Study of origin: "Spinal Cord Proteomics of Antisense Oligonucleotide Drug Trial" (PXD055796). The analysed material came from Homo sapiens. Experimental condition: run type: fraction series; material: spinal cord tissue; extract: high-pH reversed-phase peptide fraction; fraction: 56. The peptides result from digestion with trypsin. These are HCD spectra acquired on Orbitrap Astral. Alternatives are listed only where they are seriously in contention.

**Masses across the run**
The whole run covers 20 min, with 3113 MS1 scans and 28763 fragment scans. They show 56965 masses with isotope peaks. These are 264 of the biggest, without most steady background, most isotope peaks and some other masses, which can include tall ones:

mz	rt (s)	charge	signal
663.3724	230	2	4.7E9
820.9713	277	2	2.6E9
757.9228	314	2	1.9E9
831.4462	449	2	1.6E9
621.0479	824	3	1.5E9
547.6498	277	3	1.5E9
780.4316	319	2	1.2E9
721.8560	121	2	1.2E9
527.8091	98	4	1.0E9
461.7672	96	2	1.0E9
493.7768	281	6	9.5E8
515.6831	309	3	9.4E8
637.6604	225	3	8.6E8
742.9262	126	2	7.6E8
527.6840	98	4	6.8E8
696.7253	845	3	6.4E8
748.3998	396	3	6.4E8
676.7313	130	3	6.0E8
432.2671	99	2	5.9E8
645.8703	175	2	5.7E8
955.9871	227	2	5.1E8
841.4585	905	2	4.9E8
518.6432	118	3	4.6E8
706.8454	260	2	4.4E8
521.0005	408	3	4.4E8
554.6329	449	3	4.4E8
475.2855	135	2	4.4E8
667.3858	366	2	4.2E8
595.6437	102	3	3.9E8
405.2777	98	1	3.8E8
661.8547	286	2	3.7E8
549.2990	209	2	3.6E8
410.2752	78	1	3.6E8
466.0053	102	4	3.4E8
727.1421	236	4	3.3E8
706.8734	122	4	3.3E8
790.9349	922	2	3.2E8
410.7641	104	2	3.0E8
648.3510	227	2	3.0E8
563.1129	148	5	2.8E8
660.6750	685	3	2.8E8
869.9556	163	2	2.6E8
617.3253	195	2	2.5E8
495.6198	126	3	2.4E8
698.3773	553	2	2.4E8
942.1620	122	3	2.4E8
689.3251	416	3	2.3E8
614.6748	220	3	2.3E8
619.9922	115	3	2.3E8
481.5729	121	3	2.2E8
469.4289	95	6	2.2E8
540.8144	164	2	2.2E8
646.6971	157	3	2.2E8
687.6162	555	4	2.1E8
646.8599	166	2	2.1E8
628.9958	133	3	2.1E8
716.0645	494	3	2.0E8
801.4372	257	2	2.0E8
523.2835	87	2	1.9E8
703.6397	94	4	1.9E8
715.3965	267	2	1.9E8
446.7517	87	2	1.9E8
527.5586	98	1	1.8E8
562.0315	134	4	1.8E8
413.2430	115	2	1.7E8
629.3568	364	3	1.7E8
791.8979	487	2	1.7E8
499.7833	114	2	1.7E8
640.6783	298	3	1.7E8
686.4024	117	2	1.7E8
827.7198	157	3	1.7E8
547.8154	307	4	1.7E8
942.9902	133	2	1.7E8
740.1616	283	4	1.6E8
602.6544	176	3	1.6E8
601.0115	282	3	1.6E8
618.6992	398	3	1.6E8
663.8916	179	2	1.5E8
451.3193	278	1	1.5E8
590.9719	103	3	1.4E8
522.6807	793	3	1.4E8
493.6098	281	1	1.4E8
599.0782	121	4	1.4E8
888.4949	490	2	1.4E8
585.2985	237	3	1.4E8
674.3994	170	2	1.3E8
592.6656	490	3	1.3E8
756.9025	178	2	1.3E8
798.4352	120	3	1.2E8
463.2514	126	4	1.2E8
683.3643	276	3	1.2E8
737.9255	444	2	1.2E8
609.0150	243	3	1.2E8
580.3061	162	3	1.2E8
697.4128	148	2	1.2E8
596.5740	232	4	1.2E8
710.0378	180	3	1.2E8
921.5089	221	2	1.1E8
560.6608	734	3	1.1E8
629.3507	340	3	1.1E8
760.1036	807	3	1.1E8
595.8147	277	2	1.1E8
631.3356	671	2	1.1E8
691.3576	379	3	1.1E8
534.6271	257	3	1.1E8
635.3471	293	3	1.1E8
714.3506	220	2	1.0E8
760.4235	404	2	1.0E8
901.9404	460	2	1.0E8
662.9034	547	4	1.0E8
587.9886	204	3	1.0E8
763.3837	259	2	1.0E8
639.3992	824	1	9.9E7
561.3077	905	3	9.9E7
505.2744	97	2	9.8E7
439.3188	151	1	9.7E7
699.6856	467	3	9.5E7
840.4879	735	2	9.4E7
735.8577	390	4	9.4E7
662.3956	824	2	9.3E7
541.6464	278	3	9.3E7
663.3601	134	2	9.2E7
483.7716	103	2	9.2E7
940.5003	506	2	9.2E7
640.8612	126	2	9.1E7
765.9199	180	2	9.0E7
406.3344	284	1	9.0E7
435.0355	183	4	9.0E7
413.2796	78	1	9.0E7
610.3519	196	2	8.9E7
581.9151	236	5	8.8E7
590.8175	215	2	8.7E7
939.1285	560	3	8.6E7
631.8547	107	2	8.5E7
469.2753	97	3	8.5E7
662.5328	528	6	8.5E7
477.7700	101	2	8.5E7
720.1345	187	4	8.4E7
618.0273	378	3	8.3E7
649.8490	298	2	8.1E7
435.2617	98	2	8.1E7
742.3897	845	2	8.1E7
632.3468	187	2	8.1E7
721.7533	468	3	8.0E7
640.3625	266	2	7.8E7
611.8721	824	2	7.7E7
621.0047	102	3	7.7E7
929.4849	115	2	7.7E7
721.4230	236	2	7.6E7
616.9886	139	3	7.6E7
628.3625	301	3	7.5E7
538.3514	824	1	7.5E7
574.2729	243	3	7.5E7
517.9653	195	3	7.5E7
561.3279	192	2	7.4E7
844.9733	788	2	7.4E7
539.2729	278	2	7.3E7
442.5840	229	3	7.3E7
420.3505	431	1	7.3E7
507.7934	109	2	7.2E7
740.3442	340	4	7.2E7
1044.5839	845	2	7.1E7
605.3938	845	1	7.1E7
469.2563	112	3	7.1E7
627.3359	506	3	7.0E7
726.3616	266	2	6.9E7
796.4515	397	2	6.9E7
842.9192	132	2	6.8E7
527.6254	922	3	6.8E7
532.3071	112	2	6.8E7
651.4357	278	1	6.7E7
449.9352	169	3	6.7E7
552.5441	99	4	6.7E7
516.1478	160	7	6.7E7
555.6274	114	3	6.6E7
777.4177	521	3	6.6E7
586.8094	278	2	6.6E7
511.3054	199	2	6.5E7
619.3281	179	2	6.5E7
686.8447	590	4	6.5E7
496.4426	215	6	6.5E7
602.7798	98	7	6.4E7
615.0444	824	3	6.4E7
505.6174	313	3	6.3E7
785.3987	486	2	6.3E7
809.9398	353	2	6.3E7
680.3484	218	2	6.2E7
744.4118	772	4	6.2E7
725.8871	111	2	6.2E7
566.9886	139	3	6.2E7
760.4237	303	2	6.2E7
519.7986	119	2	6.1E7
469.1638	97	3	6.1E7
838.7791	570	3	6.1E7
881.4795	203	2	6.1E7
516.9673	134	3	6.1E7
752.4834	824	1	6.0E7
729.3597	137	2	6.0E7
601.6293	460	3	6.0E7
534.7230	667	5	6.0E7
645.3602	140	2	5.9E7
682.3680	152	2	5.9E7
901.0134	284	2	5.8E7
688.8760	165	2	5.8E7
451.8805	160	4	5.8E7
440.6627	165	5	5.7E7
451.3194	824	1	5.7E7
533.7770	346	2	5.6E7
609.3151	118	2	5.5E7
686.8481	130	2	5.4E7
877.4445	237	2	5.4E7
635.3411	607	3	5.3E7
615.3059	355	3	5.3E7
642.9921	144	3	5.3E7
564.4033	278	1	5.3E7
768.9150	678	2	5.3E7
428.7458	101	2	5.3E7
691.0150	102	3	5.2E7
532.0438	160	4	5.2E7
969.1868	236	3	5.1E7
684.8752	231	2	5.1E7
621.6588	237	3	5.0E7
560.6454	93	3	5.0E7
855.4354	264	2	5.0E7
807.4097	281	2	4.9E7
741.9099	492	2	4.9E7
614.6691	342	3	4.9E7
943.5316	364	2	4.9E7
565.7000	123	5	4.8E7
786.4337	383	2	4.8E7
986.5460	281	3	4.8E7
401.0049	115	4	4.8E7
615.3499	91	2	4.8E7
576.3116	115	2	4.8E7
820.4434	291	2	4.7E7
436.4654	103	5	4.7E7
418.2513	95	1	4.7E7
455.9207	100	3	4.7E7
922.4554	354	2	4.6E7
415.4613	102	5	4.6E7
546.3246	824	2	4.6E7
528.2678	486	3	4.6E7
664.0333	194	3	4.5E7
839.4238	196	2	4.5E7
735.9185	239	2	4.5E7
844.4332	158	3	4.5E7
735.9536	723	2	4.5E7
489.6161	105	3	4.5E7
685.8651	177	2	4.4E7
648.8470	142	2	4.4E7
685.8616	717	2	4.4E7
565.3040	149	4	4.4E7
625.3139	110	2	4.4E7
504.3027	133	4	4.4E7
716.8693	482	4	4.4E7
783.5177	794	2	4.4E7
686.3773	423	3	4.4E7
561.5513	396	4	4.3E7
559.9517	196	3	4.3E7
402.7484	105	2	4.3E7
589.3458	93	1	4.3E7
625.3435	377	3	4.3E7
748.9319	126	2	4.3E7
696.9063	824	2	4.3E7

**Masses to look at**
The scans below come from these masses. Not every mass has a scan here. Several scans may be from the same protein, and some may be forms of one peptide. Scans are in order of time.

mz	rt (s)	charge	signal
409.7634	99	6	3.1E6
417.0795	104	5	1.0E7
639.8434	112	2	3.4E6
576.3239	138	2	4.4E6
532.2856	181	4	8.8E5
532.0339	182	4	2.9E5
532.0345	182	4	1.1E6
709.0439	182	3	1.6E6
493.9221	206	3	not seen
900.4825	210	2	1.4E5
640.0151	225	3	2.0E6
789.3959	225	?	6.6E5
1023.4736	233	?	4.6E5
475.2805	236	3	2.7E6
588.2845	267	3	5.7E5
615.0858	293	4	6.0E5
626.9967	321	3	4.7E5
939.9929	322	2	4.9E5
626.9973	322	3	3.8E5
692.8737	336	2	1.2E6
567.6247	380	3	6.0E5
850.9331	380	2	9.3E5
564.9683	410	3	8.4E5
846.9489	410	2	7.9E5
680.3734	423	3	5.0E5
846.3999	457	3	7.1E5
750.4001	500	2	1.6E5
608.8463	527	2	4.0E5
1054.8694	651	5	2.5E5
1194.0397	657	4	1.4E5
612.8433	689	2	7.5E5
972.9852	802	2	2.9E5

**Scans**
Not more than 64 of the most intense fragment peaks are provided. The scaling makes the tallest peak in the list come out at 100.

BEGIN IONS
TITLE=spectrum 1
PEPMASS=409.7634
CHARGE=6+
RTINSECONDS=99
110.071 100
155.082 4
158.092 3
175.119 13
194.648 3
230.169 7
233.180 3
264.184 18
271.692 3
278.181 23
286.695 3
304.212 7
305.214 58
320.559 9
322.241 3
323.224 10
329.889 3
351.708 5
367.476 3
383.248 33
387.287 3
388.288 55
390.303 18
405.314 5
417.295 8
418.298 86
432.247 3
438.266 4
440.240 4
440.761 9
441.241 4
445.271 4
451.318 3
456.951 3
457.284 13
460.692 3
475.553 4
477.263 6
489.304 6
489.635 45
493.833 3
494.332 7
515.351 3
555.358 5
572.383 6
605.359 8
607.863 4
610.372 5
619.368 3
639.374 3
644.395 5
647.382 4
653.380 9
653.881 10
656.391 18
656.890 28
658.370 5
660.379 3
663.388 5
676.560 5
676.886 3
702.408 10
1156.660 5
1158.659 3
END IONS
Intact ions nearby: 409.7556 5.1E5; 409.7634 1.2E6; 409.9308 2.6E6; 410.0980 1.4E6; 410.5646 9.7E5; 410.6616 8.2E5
Peptide: [TMTpro]-LHK[TMTpro]PGK[TMTpro]DASK[TMTpro]R
Estimated probability: 98%
Fragment assignments: 110.071 -> imm H | 155.082 -> internal-PG | 158.092 -> y1-NH3 | 175.119 -> y1 | 278.181 -> b2^2 | 304.212 -> y2^2 | 305.214 -> tag ion | 329.889 -> b3^3 | 383.248 -> y4^2 | 390.303 -> a1 | 418.298 -> b1 | 432.247 -> y5-NH3^2 | 440.761 -> y5^2 | 457.284 -> y7^3 | 489.635 -> y8^3 | 494.332 -> b3^2 | 555.358 -> b2 | 605.359 -> internal-GK[TMTpro]D | 619.368 -> internal-K[TMTpro]DA | 702.408 -> internal-PGK[TMTpro]D

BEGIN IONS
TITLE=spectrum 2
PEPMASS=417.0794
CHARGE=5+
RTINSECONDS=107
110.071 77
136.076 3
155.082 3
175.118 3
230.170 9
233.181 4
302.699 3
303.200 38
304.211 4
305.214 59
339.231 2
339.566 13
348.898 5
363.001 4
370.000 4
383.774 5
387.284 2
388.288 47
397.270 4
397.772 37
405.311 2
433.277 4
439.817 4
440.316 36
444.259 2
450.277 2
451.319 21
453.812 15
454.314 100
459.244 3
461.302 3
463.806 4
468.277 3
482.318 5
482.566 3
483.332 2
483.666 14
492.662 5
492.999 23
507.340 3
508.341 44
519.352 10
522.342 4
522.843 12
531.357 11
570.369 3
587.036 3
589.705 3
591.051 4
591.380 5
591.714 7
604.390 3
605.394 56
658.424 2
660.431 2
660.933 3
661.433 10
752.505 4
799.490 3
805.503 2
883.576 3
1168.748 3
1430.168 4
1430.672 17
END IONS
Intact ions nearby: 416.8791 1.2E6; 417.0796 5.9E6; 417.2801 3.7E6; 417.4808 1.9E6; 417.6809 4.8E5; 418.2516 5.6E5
Peptide: [TMTpro]-GK[TMTpro]LHK[TMTpro]PGK[TMTpro]
Estimated probability: 98%
Fragment assignments: 110.071 -> imm H | 155.082 -> internal-PG | 303.200 -> y3^2 | 305.214 -> tag ion | 348.898 -> b4^3 | 397.772 -> b2^2 | 451.319 -> y1 | 454.314 -> b3^2 | 492.999 -> b5^3 | 508.341 -> y2 | 519.352 -> y4^2 | 522.843 -> b4^2 | 570.369 -> internal-HK[TMTpro] | 605.394 -> y3

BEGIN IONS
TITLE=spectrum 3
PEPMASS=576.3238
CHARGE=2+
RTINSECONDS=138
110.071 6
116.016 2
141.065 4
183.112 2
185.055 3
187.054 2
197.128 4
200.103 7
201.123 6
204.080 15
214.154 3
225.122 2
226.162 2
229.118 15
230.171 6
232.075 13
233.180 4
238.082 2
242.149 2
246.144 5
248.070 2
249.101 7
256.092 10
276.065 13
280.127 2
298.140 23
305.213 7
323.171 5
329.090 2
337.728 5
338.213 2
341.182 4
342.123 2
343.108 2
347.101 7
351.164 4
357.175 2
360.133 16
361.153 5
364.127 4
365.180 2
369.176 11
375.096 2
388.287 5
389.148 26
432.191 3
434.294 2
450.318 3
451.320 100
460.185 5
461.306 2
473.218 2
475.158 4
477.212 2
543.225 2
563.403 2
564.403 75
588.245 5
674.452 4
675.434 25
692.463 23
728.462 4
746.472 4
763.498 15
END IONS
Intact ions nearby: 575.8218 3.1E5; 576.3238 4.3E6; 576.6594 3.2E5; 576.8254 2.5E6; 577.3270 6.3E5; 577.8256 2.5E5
Peptide: [Acetyl]-AGVSAC[Carbamidomethyl]IK[TMTpro]
Estimated probability: 90%
Fragment assignments: 242.149 -> a3 | 305.213 -> tag ion | 357.175 -> b4 | 432.191 -> internal-SAC[Carbamidomethyl]I | 434.294 -> y1-NH3 | 451.320 -> y1 | 564.403 -> y2 | 588.245 -> b6

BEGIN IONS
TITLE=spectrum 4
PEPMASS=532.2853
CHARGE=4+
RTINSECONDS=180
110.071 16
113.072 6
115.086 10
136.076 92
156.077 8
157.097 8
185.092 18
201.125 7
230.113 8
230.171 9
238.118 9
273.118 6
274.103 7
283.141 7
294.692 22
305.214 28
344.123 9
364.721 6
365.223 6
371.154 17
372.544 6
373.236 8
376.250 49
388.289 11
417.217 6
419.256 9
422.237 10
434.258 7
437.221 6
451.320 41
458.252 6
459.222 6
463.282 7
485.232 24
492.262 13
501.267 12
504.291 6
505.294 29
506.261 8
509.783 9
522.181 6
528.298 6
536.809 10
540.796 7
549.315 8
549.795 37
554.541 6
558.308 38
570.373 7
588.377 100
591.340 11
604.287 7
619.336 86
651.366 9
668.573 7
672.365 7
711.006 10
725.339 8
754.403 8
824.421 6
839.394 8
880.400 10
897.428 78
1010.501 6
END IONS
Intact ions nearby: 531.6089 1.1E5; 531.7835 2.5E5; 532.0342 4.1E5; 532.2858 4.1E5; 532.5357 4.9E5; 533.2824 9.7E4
Peptide: [TMTpro]-AENYDIPSADRHK[TMTpro] isolated at M+2
Estimated probability: 90%
Fragment assignments: 110.071 -> imm H | 136.076 -> imm Y | 157.097 -> internal-PS-CO | 185.092 -> internal-PS | 274.103 -> internal-SAD | 294.692 -> y2^2 | 305.214 -> tag ion | 371.154 -> internal-PSAD | 376.250 -> b1 | 451.320 -> y1 | 505.294 -> b2 | 522.181 -> internal-ENYD | 588.377 -> y2 | 591.340 -> a3 | 619.336 -> b3 | 880.400 -> b5-NH3 | 897.428 -> b5 | 1010.501 -> b6

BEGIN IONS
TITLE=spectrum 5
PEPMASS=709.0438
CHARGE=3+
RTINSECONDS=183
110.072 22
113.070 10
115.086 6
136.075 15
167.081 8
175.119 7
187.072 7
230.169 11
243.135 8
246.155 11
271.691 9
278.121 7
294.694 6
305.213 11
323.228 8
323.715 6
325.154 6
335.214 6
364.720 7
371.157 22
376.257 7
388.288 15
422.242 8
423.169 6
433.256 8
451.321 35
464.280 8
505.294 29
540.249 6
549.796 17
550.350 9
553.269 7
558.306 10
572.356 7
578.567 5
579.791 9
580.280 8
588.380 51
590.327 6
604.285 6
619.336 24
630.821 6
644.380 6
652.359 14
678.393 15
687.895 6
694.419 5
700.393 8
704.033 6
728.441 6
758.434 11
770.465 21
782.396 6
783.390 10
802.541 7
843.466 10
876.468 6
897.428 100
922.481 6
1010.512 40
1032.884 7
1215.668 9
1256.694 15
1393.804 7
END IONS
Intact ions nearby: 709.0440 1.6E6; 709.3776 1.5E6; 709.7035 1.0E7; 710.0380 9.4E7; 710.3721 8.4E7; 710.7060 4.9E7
Peptide: [TMTpro]-AENYDIPSADRHK[TMTpro] isolated at M+1
Estimated probability: 90%
Fragment assignments: 110.072 -> imm H | 136.075 -> imm Y | 187.072 -> internal-AD | 294.694 -> y2^2 | 305.213 -> tag ion | 371.157 -> internal-PSAD | 451.321 -> y1 | 505.294 -> b2 | 588.380 -> y2 | 619.336 -> b3 | 782.396 -> b4 | 897.428 -> b5 | 1010.512 -> b6

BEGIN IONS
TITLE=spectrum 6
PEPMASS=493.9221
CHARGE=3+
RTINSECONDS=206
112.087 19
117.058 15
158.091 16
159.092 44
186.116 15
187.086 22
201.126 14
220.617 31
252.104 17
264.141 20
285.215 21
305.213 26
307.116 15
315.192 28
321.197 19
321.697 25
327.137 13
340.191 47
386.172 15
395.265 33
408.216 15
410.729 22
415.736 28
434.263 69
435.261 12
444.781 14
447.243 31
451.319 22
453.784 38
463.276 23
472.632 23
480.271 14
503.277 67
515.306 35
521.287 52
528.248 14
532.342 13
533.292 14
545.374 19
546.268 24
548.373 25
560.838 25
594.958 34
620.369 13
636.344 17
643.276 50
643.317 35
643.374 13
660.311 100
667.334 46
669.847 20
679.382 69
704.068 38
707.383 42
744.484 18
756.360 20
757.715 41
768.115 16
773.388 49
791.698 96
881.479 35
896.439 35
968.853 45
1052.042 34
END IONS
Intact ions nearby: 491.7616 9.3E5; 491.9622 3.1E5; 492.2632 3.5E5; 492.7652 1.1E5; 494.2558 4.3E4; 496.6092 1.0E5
Peptide: [TMTpro]-ESWLNENQR
Estimated probability: 99%
Fragment assignments: 112.087 -> imm R-NH3 | 158.091 -> y1-NH3 | 159.092 -> imm W | 434.263 -> b1 | 503.277 -> b2-H2O | 521.287 -> b2 | 528.248 -> y4-H2O | 546.268 -> y4 | 643.276 -> y5-NH3 | 660.311 -> y5 | 679.382 -> a3 | 707.383 -> b3 | 756.360 -> y6-NH3 | 773.388 -> y6

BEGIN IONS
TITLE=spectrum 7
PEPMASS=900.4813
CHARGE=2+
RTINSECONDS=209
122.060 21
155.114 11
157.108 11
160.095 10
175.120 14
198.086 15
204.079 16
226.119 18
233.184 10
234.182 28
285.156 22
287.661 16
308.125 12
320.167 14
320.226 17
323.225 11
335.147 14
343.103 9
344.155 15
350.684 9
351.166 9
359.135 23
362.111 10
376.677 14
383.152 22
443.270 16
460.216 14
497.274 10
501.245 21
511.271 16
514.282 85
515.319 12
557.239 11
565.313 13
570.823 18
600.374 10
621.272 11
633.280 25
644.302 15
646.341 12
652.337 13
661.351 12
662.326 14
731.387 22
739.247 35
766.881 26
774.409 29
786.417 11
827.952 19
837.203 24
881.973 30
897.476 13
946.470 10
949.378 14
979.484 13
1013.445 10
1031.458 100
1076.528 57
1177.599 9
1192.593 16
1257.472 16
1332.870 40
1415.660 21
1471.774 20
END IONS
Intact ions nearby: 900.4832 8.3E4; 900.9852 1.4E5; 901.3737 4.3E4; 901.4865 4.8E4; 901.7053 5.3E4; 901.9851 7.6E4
Peptide: [TMTpro]-HGLLEGDIAAQSER
Estimated probability: 60%
Alternatives: another sequence or form [40%]
Fragment assignments: 157.108 -> y1-H2O | 175.120 -> y1 | 501.245 -> y4-H2O | 644.302 -> y6-NH3 | 774.409 -> y7 | 946.470 -> y9

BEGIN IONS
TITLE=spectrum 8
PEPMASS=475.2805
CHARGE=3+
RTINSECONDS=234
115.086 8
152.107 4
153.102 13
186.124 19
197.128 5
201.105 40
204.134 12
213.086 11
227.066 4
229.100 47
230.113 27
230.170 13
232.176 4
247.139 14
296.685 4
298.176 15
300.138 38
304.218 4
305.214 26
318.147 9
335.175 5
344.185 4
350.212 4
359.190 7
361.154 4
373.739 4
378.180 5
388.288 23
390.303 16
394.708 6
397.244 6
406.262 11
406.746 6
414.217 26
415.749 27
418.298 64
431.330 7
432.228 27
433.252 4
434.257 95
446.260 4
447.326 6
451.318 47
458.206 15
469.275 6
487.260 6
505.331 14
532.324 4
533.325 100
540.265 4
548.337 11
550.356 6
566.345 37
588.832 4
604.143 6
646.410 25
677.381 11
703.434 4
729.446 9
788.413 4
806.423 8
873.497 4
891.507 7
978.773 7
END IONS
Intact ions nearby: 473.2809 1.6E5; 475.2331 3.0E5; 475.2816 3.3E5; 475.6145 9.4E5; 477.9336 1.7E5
Peptide: [TMTpro]-EVLT[Dehydrated]EDK[TMTpro]
Estimated probability: 55%
Alternatives: [TMTpro]-EVLTE[Dehydrated]DK[TMTpro] [30%]
Fragment assignments for the leading candidate: 305.214 -> tag ion | 406.262 -> a1 | 434.257 -> b1 | 446.260 -> y5^2 | 451.318 -> y1 | 469.275 -> prec-H2O^3 | 505.331 -> a2 | 533.325 -> b2 | 548.337 -> y2-H2O | 566.345 -> y2 | 646.410 -> b3 | 677.381 -> y3-H2O | 729.446 -> b4 | 873.497 -> y5-H2O | 891.507 -> y5

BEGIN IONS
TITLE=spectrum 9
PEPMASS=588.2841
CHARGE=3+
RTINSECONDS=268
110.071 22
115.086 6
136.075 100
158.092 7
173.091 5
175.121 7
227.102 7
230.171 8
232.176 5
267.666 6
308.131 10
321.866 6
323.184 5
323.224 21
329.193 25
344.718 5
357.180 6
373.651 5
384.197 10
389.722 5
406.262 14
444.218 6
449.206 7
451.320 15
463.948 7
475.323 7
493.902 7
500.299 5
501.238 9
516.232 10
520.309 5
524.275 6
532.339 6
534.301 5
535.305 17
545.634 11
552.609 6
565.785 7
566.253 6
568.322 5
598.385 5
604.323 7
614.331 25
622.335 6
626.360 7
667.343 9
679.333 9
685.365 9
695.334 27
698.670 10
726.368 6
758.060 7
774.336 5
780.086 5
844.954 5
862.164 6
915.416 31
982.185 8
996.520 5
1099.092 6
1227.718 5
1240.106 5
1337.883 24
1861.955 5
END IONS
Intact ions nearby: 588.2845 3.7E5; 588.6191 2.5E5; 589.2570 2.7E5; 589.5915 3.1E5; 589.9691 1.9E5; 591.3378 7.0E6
Peptide: [TMTpro]-TEC[Carbamidomethyl]YGYALGDAT[Dehydrated]R
Estimated probability: 85%
Alternatives: another sequence or form [15%]
Fragment assignments: 136.075 -> imm Y | 158.092 -> y1-NH3 | 175.121 -> y1 | 329.193 -> y3 | 406.262 -> b1 | 444.218 -> y4 | 501.238 -> y5 | 535.305 -> b2 | 614.331 -> y6 | 667.343 -> a3 | 685.365 -> y7 | 695.334 -> b3 | 915.416 -> b5

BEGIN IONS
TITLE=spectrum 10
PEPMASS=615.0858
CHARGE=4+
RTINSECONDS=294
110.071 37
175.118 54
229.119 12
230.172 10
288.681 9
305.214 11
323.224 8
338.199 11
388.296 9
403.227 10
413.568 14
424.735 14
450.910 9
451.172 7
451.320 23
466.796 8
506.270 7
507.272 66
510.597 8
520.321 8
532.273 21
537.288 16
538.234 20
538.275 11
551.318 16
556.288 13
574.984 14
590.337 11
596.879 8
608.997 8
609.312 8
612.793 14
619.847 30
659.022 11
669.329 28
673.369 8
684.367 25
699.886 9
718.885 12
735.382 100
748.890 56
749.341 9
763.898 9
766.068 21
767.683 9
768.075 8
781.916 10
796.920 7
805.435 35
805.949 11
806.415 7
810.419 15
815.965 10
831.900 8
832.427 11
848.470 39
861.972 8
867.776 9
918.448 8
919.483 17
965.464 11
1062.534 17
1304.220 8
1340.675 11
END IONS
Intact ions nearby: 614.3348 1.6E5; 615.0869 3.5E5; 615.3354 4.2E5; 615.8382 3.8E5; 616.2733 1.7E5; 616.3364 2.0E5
Peptide: [TMTpro]-SDIDLLEEHK[TMTpro]HELDR
Estimated probability: 99%
Fragment assignments: 110.071 -> imm H | 175.118 -> y1 | 229.119 -> internal-DI | 305.214 -> tag ion | 403.227 -> y3 | 413.568 -> y7^3 | 507.272 -> b2 | 532.273 -> y4 | 537.288 -> y10^3 | 551.318 -> y6^2 | 574.984 -> y11^3 | 619.847 -> y7^2 | 669.329 -> y5 | 684.367 -> y8^2 | 735.382 -> b4 | 748.890 -> y9^2 | 796.920 -> y10-NH3^2 | 805.435 -> y10^2 | 848.470 -> b5 | 861.972 -> y11^2 | 919.483 -> y12^2

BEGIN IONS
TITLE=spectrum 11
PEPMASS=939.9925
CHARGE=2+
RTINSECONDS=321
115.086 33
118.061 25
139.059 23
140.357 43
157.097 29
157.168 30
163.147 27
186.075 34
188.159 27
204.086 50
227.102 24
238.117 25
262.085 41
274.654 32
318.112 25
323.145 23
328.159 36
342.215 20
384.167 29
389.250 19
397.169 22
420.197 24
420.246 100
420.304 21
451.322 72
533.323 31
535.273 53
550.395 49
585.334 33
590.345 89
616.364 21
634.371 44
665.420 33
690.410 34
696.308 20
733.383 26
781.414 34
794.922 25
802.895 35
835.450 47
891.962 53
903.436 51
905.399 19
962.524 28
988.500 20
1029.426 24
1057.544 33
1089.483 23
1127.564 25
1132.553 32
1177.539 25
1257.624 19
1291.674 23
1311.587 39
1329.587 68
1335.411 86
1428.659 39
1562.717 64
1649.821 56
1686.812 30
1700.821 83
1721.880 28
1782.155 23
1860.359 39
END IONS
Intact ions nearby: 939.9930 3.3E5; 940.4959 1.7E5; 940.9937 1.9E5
Peptide: [TMTpro]-DLTQEC[Carbamidomethyl]YDVK[TMTpro]
Estimated probability: 99%
Fragment assignments: 420.246 -> b1 | 451.322 -> y1 | 533.323 -> b2 | 550.395 -> y2 | 616.364 -> b3-H2O | 634.371 -> b3 | 665.420 -> y3 | 988.500 -> y5 | 1311.587 -> b8-H2O | 1329.587 -> b8 | 1428.659 -> b9

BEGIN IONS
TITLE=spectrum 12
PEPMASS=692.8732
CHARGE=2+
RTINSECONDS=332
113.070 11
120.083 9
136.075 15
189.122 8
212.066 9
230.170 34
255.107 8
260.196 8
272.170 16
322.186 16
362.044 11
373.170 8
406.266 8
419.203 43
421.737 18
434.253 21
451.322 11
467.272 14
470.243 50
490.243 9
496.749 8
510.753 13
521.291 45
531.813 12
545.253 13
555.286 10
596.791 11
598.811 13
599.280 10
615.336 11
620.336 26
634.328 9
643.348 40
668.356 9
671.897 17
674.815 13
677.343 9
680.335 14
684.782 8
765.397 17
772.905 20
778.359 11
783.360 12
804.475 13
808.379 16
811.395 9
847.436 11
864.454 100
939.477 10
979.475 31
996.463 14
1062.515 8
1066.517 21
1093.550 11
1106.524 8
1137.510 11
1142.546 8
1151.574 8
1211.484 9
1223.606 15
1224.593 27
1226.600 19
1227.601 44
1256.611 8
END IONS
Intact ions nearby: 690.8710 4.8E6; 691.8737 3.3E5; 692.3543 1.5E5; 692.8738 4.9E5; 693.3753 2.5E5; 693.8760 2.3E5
Peptide: [TMTpro]-TDFRDGSIAV
Estimated probability: 95%
Fragment assignments: 120.083 -> imm F | 189.122 -> y2 | 373.170 -> internal-DGSI | 406.266 -> b1 | 419.203 -> internal-DFR | 470.243 -> b5^2 | 490.243 -> y9^2 | 521.291 -> b2 | 598.811 -> b8^2 | 634.328 -> b9^2 | 668.356 -> b3 | 847.436 -> y8-NH3 | 864.454 -> y8 | 939.477 -> b5 | 979.475 -> y9 | 1066.517 -> b7-NH3

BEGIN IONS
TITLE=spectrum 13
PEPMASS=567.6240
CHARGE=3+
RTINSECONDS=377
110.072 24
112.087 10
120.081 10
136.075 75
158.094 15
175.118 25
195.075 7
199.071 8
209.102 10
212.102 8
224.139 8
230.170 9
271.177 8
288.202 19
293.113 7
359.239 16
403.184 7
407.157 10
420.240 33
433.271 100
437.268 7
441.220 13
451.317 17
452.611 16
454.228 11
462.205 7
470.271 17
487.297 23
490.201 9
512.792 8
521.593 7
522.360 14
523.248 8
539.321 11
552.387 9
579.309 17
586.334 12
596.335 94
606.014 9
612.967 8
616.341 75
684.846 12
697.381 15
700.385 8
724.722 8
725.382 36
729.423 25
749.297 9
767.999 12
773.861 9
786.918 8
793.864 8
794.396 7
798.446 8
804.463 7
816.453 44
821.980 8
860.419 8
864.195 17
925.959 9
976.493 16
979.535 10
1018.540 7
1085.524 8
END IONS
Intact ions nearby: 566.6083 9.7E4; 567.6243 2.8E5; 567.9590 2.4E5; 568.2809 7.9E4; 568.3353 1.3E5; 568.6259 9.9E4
Peptide: [TMTpro]-QYEC[Carbamidomethyl]SLEQALR
Estimated probability: 99%
Fragment assignments: 112.087 -> imm R-NH3 | 136.075 -> imm Y | 158.094 -> y1-NH3 | 175.118 -> y1 | 271.177 -> y2-NH3 | 288.202 -> y2 | 293.113 -> internal-YE | 359.239 -> y3 | 433.271 -> b1 | 470.271 -> y4-NH3 | 487.297 -> y4 | 579.309 -> b2-NH3 | 596.335 -> b2 | 616.341 -> y5 | 697.381 -> a3 | 725.382 -> b3 | 729.423 -> y6 | 798.446 -> y7-H2O | 816.453 -> y7 | 976.493 -> y8 | 1085.524 -> b6

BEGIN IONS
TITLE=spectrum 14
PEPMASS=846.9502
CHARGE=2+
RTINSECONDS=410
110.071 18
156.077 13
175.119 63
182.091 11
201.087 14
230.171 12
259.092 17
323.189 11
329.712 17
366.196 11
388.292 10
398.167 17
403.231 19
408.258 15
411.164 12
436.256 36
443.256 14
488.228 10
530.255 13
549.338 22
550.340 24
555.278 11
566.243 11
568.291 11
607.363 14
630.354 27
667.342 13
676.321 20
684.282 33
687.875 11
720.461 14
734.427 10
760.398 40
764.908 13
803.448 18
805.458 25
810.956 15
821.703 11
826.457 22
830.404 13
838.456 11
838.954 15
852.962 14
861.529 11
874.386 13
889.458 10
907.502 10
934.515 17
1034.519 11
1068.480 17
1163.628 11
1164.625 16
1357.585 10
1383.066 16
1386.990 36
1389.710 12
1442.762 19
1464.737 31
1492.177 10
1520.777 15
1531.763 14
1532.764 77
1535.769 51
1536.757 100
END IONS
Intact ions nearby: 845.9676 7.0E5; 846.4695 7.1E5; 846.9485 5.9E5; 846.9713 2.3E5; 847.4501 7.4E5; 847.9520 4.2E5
Peptide: [TMTpro]-MLGQAEEVVQER
Estimated probability: 99%
Fragment assignments: 175.119 -> y1 | 408.258 -> a1 | 436.256 -> b1 | 549.338 -> b2 | 630.354 -> y5 | 734.427 -> b4 | 805.458 -> b5 | 934.515 -> b6 | 1389.710 -> b10

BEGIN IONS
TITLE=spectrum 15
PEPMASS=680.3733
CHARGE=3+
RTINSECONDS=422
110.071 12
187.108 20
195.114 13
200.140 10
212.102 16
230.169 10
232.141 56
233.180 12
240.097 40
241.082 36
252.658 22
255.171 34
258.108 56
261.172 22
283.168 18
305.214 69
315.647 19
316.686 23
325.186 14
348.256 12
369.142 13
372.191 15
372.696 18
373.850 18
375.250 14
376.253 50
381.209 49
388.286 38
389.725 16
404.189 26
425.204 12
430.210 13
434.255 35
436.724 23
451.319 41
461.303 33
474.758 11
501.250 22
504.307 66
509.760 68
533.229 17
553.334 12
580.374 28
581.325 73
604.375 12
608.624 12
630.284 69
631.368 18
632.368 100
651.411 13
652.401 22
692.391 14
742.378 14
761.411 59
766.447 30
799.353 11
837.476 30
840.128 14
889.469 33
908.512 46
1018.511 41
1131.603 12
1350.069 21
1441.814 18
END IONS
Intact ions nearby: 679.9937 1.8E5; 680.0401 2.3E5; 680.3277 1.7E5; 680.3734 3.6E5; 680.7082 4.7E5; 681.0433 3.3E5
Peptide: no peptide assigned

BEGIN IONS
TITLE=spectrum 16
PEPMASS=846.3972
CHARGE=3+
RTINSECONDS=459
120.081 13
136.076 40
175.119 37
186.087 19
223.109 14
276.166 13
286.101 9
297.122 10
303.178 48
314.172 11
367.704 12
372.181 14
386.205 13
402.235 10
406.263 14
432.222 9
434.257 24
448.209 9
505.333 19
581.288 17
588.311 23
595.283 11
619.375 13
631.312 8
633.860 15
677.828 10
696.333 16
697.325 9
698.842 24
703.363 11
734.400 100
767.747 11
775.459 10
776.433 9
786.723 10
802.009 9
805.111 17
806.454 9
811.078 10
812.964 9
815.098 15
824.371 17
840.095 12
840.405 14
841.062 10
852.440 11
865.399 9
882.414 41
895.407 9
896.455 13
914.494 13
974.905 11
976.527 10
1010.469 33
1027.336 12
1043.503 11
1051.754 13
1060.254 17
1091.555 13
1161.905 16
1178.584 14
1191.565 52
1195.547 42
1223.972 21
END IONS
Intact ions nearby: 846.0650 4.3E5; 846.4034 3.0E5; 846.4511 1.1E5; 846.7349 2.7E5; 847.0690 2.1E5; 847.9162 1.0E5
Peptide: [TMTpro]-TVNDLEDSYGQQWTYEQR isolated at M+1
Estimated probability: 15%
Alternatives: [TMTpro]-TVNDLEDSYGQ[Deamidated]QWTYEQR [15%]; another sequence or form [70%]
Fragment assignments for the leading candidate: 136.076 -> imm Y | 175.119 -> y1 | 186.087 -> internal-GQ | 303.178 -> y2 | 406.263 -> b1 | 432.222 -> y3 | 505.333 -> b2 | 595.283 -> y4 | 619.375 -> b3 | 696.333 -> y5 | 734.400 -> b4 | 882.414 -> y6 | 976.527 -> b6 | 1010.469 -> y7 | 1091.555 -> b7 | 1178.584 -> b8 | 1195.547 -> y9

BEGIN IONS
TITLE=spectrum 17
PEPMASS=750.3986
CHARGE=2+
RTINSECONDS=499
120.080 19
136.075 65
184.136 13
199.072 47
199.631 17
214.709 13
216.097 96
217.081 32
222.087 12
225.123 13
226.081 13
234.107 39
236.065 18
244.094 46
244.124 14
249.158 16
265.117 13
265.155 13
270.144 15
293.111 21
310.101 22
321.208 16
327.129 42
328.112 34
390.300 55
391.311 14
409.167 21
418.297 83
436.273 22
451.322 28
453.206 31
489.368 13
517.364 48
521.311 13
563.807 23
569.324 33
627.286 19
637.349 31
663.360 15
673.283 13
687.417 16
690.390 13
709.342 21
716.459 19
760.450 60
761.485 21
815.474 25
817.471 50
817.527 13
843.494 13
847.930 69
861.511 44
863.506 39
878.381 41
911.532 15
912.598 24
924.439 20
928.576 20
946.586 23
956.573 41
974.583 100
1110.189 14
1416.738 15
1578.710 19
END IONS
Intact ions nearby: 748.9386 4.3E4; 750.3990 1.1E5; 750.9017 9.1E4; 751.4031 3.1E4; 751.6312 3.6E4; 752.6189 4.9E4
Peptide: [TMTpro]-IVNETLYENT
Estimated probability: 99%
Fragment assignments: 136.075 -> imm Y | 216.097 -> y2-H2O | 217.081 -> y2-NH3 | 234.107 -> y2 | 390.300 -> a1 | 418.297 -> b1 | 489.368 -> a2 | 517.364 -> b2 | 760.450 -> b4 | 843.494 -> b5-H2O | 946.586 -> a6 | 956.573 -> b6-H2O | 974.583 -> b6

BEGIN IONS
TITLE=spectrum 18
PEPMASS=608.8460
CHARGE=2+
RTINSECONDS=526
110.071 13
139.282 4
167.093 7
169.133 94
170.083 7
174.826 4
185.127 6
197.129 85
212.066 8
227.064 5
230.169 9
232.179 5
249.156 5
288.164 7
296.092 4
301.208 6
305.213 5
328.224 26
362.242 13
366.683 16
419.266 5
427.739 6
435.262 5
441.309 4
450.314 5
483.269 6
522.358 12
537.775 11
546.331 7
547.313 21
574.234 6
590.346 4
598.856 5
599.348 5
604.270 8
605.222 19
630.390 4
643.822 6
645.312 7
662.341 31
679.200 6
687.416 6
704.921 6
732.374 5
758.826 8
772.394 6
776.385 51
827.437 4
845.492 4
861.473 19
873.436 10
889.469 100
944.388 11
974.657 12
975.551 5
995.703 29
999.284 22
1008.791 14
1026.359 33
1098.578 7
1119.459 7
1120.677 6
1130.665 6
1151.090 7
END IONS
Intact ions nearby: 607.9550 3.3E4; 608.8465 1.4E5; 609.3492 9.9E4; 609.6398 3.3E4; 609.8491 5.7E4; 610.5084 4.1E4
Peptide: [TMTpro]-GGQDNIPVL
Estimated probability: 99%
Fragment assignments: 305.213 -> tag ion | 328.224 -> y3 | 362.242 -> b1 | 419.266 -> b2 | 441.309 -> y4 | 547.313 -> b3 | 645.312 -> b4-NH3 | 662.341 -> b4 | 776.385 -> b5 | 861.473 -> a6 | 889.469 -> b6

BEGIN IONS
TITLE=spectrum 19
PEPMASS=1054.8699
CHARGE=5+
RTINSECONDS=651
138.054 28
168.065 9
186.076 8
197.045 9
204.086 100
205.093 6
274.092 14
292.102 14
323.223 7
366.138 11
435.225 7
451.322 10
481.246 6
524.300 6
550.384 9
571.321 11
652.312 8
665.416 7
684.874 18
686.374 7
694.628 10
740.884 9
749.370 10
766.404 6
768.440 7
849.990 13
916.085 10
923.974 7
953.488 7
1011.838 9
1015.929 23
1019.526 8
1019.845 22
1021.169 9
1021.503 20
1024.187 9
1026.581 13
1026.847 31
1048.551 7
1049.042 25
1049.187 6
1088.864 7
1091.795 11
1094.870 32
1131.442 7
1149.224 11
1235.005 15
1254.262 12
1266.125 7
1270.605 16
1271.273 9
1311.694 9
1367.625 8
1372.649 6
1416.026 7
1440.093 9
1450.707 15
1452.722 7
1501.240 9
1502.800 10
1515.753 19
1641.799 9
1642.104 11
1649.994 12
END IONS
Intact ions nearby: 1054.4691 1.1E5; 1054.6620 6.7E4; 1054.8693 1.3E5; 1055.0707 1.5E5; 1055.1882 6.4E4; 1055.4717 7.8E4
Peptide: no peptide assigned

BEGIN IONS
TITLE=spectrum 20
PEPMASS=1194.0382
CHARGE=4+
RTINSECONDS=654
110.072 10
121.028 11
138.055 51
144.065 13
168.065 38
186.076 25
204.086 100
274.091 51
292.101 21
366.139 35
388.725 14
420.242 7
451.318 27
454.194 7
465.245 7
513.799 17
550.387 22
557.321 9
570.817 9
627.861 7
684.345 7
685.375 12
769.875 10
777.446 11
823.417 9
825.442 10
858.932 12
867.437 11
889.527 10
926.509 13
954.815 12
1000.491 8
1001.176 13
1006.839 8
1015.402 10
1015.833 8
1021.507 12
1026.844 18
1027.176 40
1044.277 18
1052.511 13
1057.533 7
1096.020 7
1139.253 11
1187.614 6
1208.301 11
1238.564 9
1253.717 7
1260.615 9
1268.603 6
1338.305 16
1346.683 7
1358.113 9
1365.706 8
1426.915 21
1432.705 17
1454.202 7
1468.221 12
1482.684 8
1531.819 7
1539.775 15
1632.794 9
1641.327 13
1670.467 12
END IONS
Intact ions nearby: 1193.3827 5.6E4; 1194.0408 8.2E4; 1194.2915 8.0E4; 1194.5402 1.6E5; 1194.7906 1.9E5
Peptide: [TMTpro]-DGSIVIHNLDYSDNGTFTC[Carbamidomethyl]DVK[TMTpro] plus an N-glycan near 1695 Da; its composition is open
Estimated probability: 90%
Fragment assignments: 110.072 -> imm H | 138.055 -> HexNAc fragment oxonium | 144.065 -> HexNAc fragment oxonium | 168.065 -> HexNAc-2H2O oxonium | 186.076 -> HexNAc-H2O oxonium | 204.086 -> HexNAc oxonium | 274.091 -> NeuAc-H2O oxonium | 292.101 -> NeuAc oxonium | 366.139 -> HexHexNAc oxonium | 420.242 -> b1 | 451.318 -> y1 | 513.799 -> b7^2 | 550.387 -> y2 | 570.817 -> b8^2 | 825.442 -> y4 | 858.932 -> b13-NH3^2 | 867.437 -> b13^2 | 889.527 -> b6 | 926.509 -> y5 | 1026.844 -> Y0^3 | 1027.176 -> Y0^3 13C | 1253.717 -> b9 | 1531.819 -> b11 | 1539.775 -> Y0^2 | 1641.327 -> Y1^2

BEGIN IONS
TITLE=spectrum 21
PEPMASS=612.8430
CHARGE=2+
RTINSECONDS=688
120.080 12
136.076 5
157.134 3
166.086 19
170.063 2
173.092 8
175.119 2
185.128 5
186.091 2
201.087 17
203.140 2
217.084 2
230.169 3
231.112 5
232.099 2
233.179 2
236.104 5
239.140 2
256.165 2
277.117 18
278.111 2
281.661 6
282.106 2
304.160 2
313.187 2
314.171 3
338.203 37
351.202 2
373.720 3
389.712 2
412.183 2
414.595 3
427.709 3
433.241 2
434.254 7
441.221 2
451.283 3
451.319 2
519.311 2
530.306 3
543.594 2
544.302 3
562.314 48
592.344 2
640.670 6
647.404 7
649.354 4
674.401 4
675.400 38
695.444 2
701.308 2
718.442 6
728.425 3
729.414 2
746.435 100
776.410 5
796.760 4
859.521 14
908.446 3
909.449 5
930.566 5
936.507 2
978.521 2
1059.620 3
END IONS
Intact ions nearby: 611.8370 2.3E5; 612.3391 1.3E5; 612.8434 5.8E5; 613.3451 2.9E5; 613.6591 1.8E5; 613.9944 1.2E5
Peptide: [TMTpro]-EQLAIAEF
Estimated probability: 99%
Fragment assignments: 120.080 -> imm F | 157.134 -> internal-LA-CO | 166.086 -> y1 | 173.092 -> internal-AE-CO | 185.128 -> internal-LA | 201.087 -> internal-AE | 256.165 -> internal-AIA | 277.117 -> y2-H2O | 313.187 -> internal-QLA | 314.171 -> internal-IAE | 434.254 -> b1 | 544.302 -> b2-H2O | 562.314 -> b2 | 647.404 -> a3 | 675.400 -> b3 | 718.442 -> a4 | 728.425 -> b4-H2O | 729.414 -> b4-NH3 | 746.435 -> b4 | 859.521 -> b5 | 930.566 -> b6

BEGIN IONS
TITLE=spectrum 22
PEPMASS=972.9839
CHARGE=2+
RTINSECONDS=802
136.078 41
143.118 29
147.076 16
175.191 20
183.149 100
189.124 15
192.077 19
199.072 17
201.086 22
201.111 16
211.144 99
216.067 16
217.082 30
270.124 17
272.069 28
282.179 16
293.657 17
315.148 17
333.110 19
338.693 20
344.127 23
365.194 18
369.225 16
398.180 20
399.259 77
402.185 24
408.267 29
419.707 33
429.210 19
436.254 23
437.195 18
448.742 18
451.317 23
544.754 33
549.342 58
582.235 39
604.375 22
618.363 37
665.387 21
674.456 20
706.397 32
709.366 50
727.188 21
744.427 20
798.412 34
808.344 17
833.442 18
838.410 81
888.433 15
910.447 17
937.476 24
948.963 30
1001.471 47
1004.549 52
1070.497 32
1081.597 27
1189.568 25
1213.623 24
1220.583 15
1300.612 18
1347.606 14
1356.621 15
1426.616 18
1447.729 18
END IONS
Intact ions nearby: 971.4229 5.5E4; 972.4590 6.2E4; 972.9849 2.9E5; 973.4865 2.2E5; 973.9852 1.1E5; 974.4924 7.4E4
Peptide: [TMTpro]-MIC[Carbamidomethyl]EYSEEVTPIAV
Estimated probability: 99%
Fragment assignments: 136.078 -> imm Y | 189.124 -> y2 | 282.179 -> internal-PIA | 399.259 -> y4 | 436.254 -> b1 | 549.342 -> b2 | 709.366 -> b3 | 838.410 -> b4 | 1001.471 -> b5 | 1070.497 -> b6-H2O

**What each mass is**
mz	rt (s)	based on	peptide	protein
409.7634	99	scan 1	[TMTpro]-LHK[TMTpro]PGK[TMTpro]DASK[TMTpro]R	MPZ
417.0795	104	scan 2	[TMTpro]-GK[TMTpro]LHK[TMTpro]PGK[TMTpro]	MPZ
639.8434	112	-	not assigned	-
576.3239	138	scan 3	[Acetyl]-AGVSAC[Carbamidomethyl]IK[TMTpro]	TSPAN8
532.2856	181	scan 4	[TMTpro]-AENYDIPSADRHK[TMTpro] isolated at M+2	UBA1
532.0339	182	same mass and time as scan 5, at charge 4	[TMTpro]-AENYDIPSADRHK[TMTpro] isolated at M+1	UBA1
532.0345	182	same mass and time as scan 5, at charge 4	[TMTpro]-AENYDIPSADRHK[TMTpro] isolated at M+1	UBA1
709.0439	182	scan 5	[TMTpro]-AENYDIPSADRHK[TMTpro] isolated at M+1	UBA1
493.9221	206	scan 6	[TMTpro]-ESWLNENQR	SPTBN4
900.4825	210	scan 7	[TMTpro]-HGLLEGDIAAQSER (uncertain)	SPTBN4, if the peptide is right
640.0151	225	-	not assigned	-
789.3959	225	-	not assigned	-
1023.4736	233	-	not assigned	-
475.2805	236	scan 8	[TMTpro]-EVLT[Dehydrated]EDK[TMTpro] (site uncertain)	UBA1
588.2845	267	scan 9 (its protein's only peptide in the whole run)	[TMTpro]-TEC[Carbamidomethyl]YGYALGDAT[Dehydrated]R	PPP5C (rests on one peptide)
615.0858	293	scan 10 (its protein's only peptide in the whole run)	[TMTpro]-SDIDLLEEHK[TMTpro]HELDR	DAAM1 (rests on one peptide)
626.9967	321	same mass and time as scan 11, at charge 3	[TMTpro]-DLTQEC[Carbamidomethyl]YDVK[TMTpro]	SCARA3
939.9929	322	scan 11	[TMTpro]-DLTQEC[Carbamidomethyl]YDVK[TMTpro]	SCARA3
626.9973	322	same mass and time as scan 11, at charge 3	[TMTpro]-DLTQEC[Carbamidomethyl]YDVK[TMTpro]	SCARA3
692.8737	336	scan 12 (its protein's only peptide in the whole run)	[TMTpro]-TDFRDGSIAV	ILVBL (rests on one peptide)
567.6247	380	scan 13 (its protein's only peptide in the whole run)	[TMTpro]-QYEC[Carbamidomethyl]SLEQALR	SSH3 (rests on one peptide)
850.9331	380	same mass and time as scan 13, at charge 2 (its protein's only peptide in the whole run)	[TMTpro]-QYEC[Carbamidomethyl]SLEQALR	SSH3 (rests on one peptide)
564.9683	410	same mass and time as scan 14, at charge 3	[TMTpro]-MLGQAEEVVQER	TCP1
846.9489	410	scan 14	[TMTpro]-MLGQAEEVVQER	TCP1
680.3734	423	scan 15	not assigned	-
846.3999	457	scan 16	[TMTpro]-TVNDLEDSYGQQWTYEQR isolated at M+1 (only a guess)	ATP1A3, if the peptide is right
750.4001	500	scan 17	[TMTpro]-IVNETLYENT	TSPAN8
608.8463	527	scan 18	[TMTpro]-GGQDNIPVL	ATP1A3
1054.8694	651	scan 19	not assigned	-
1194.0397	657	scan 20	[TMTpro]-DGSIVIHNLDYSDNGTFTC[Carbamidomethyl]DVK[TMTpro] carrying about 1695 Da of N-glycan of unsettled composition	MPZ
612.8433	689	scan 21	[TMTpro]-EQLAIAEF	TCP1
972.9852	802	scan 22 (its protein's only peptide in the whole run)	[TMTpro]-MIC[Carbamidomethyl]EYSEEVTPIAV	IPO7 (rests on one peptide)

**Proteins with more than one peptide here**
- Scans 1, 2 and 20: 3 peptides of Myelin protein P0 (MPZ, P25189). These scans cover residues 109-130 and 200-212 of its 248 residues.
- Scans 3 and 17: 2 peptides of Tetraspanin-8 (TSPAN8, P19075). These scans cover residues 2-9 and 116-125 of its 237 residues.
- Scans 4, 5 and 8: 2 peptides of Ubiquitin-like modifier-activating enzyme 1 (UBA1, P22314). These scans cover residues 437-443 and 870-882 of its 1058 residues.
- Scans 14 and 21: 2 peptides of T-complex protein 1 subunit alpha (TCP1, P17987). These scans cover residues 344-355 and 434-441 of its 556 residues.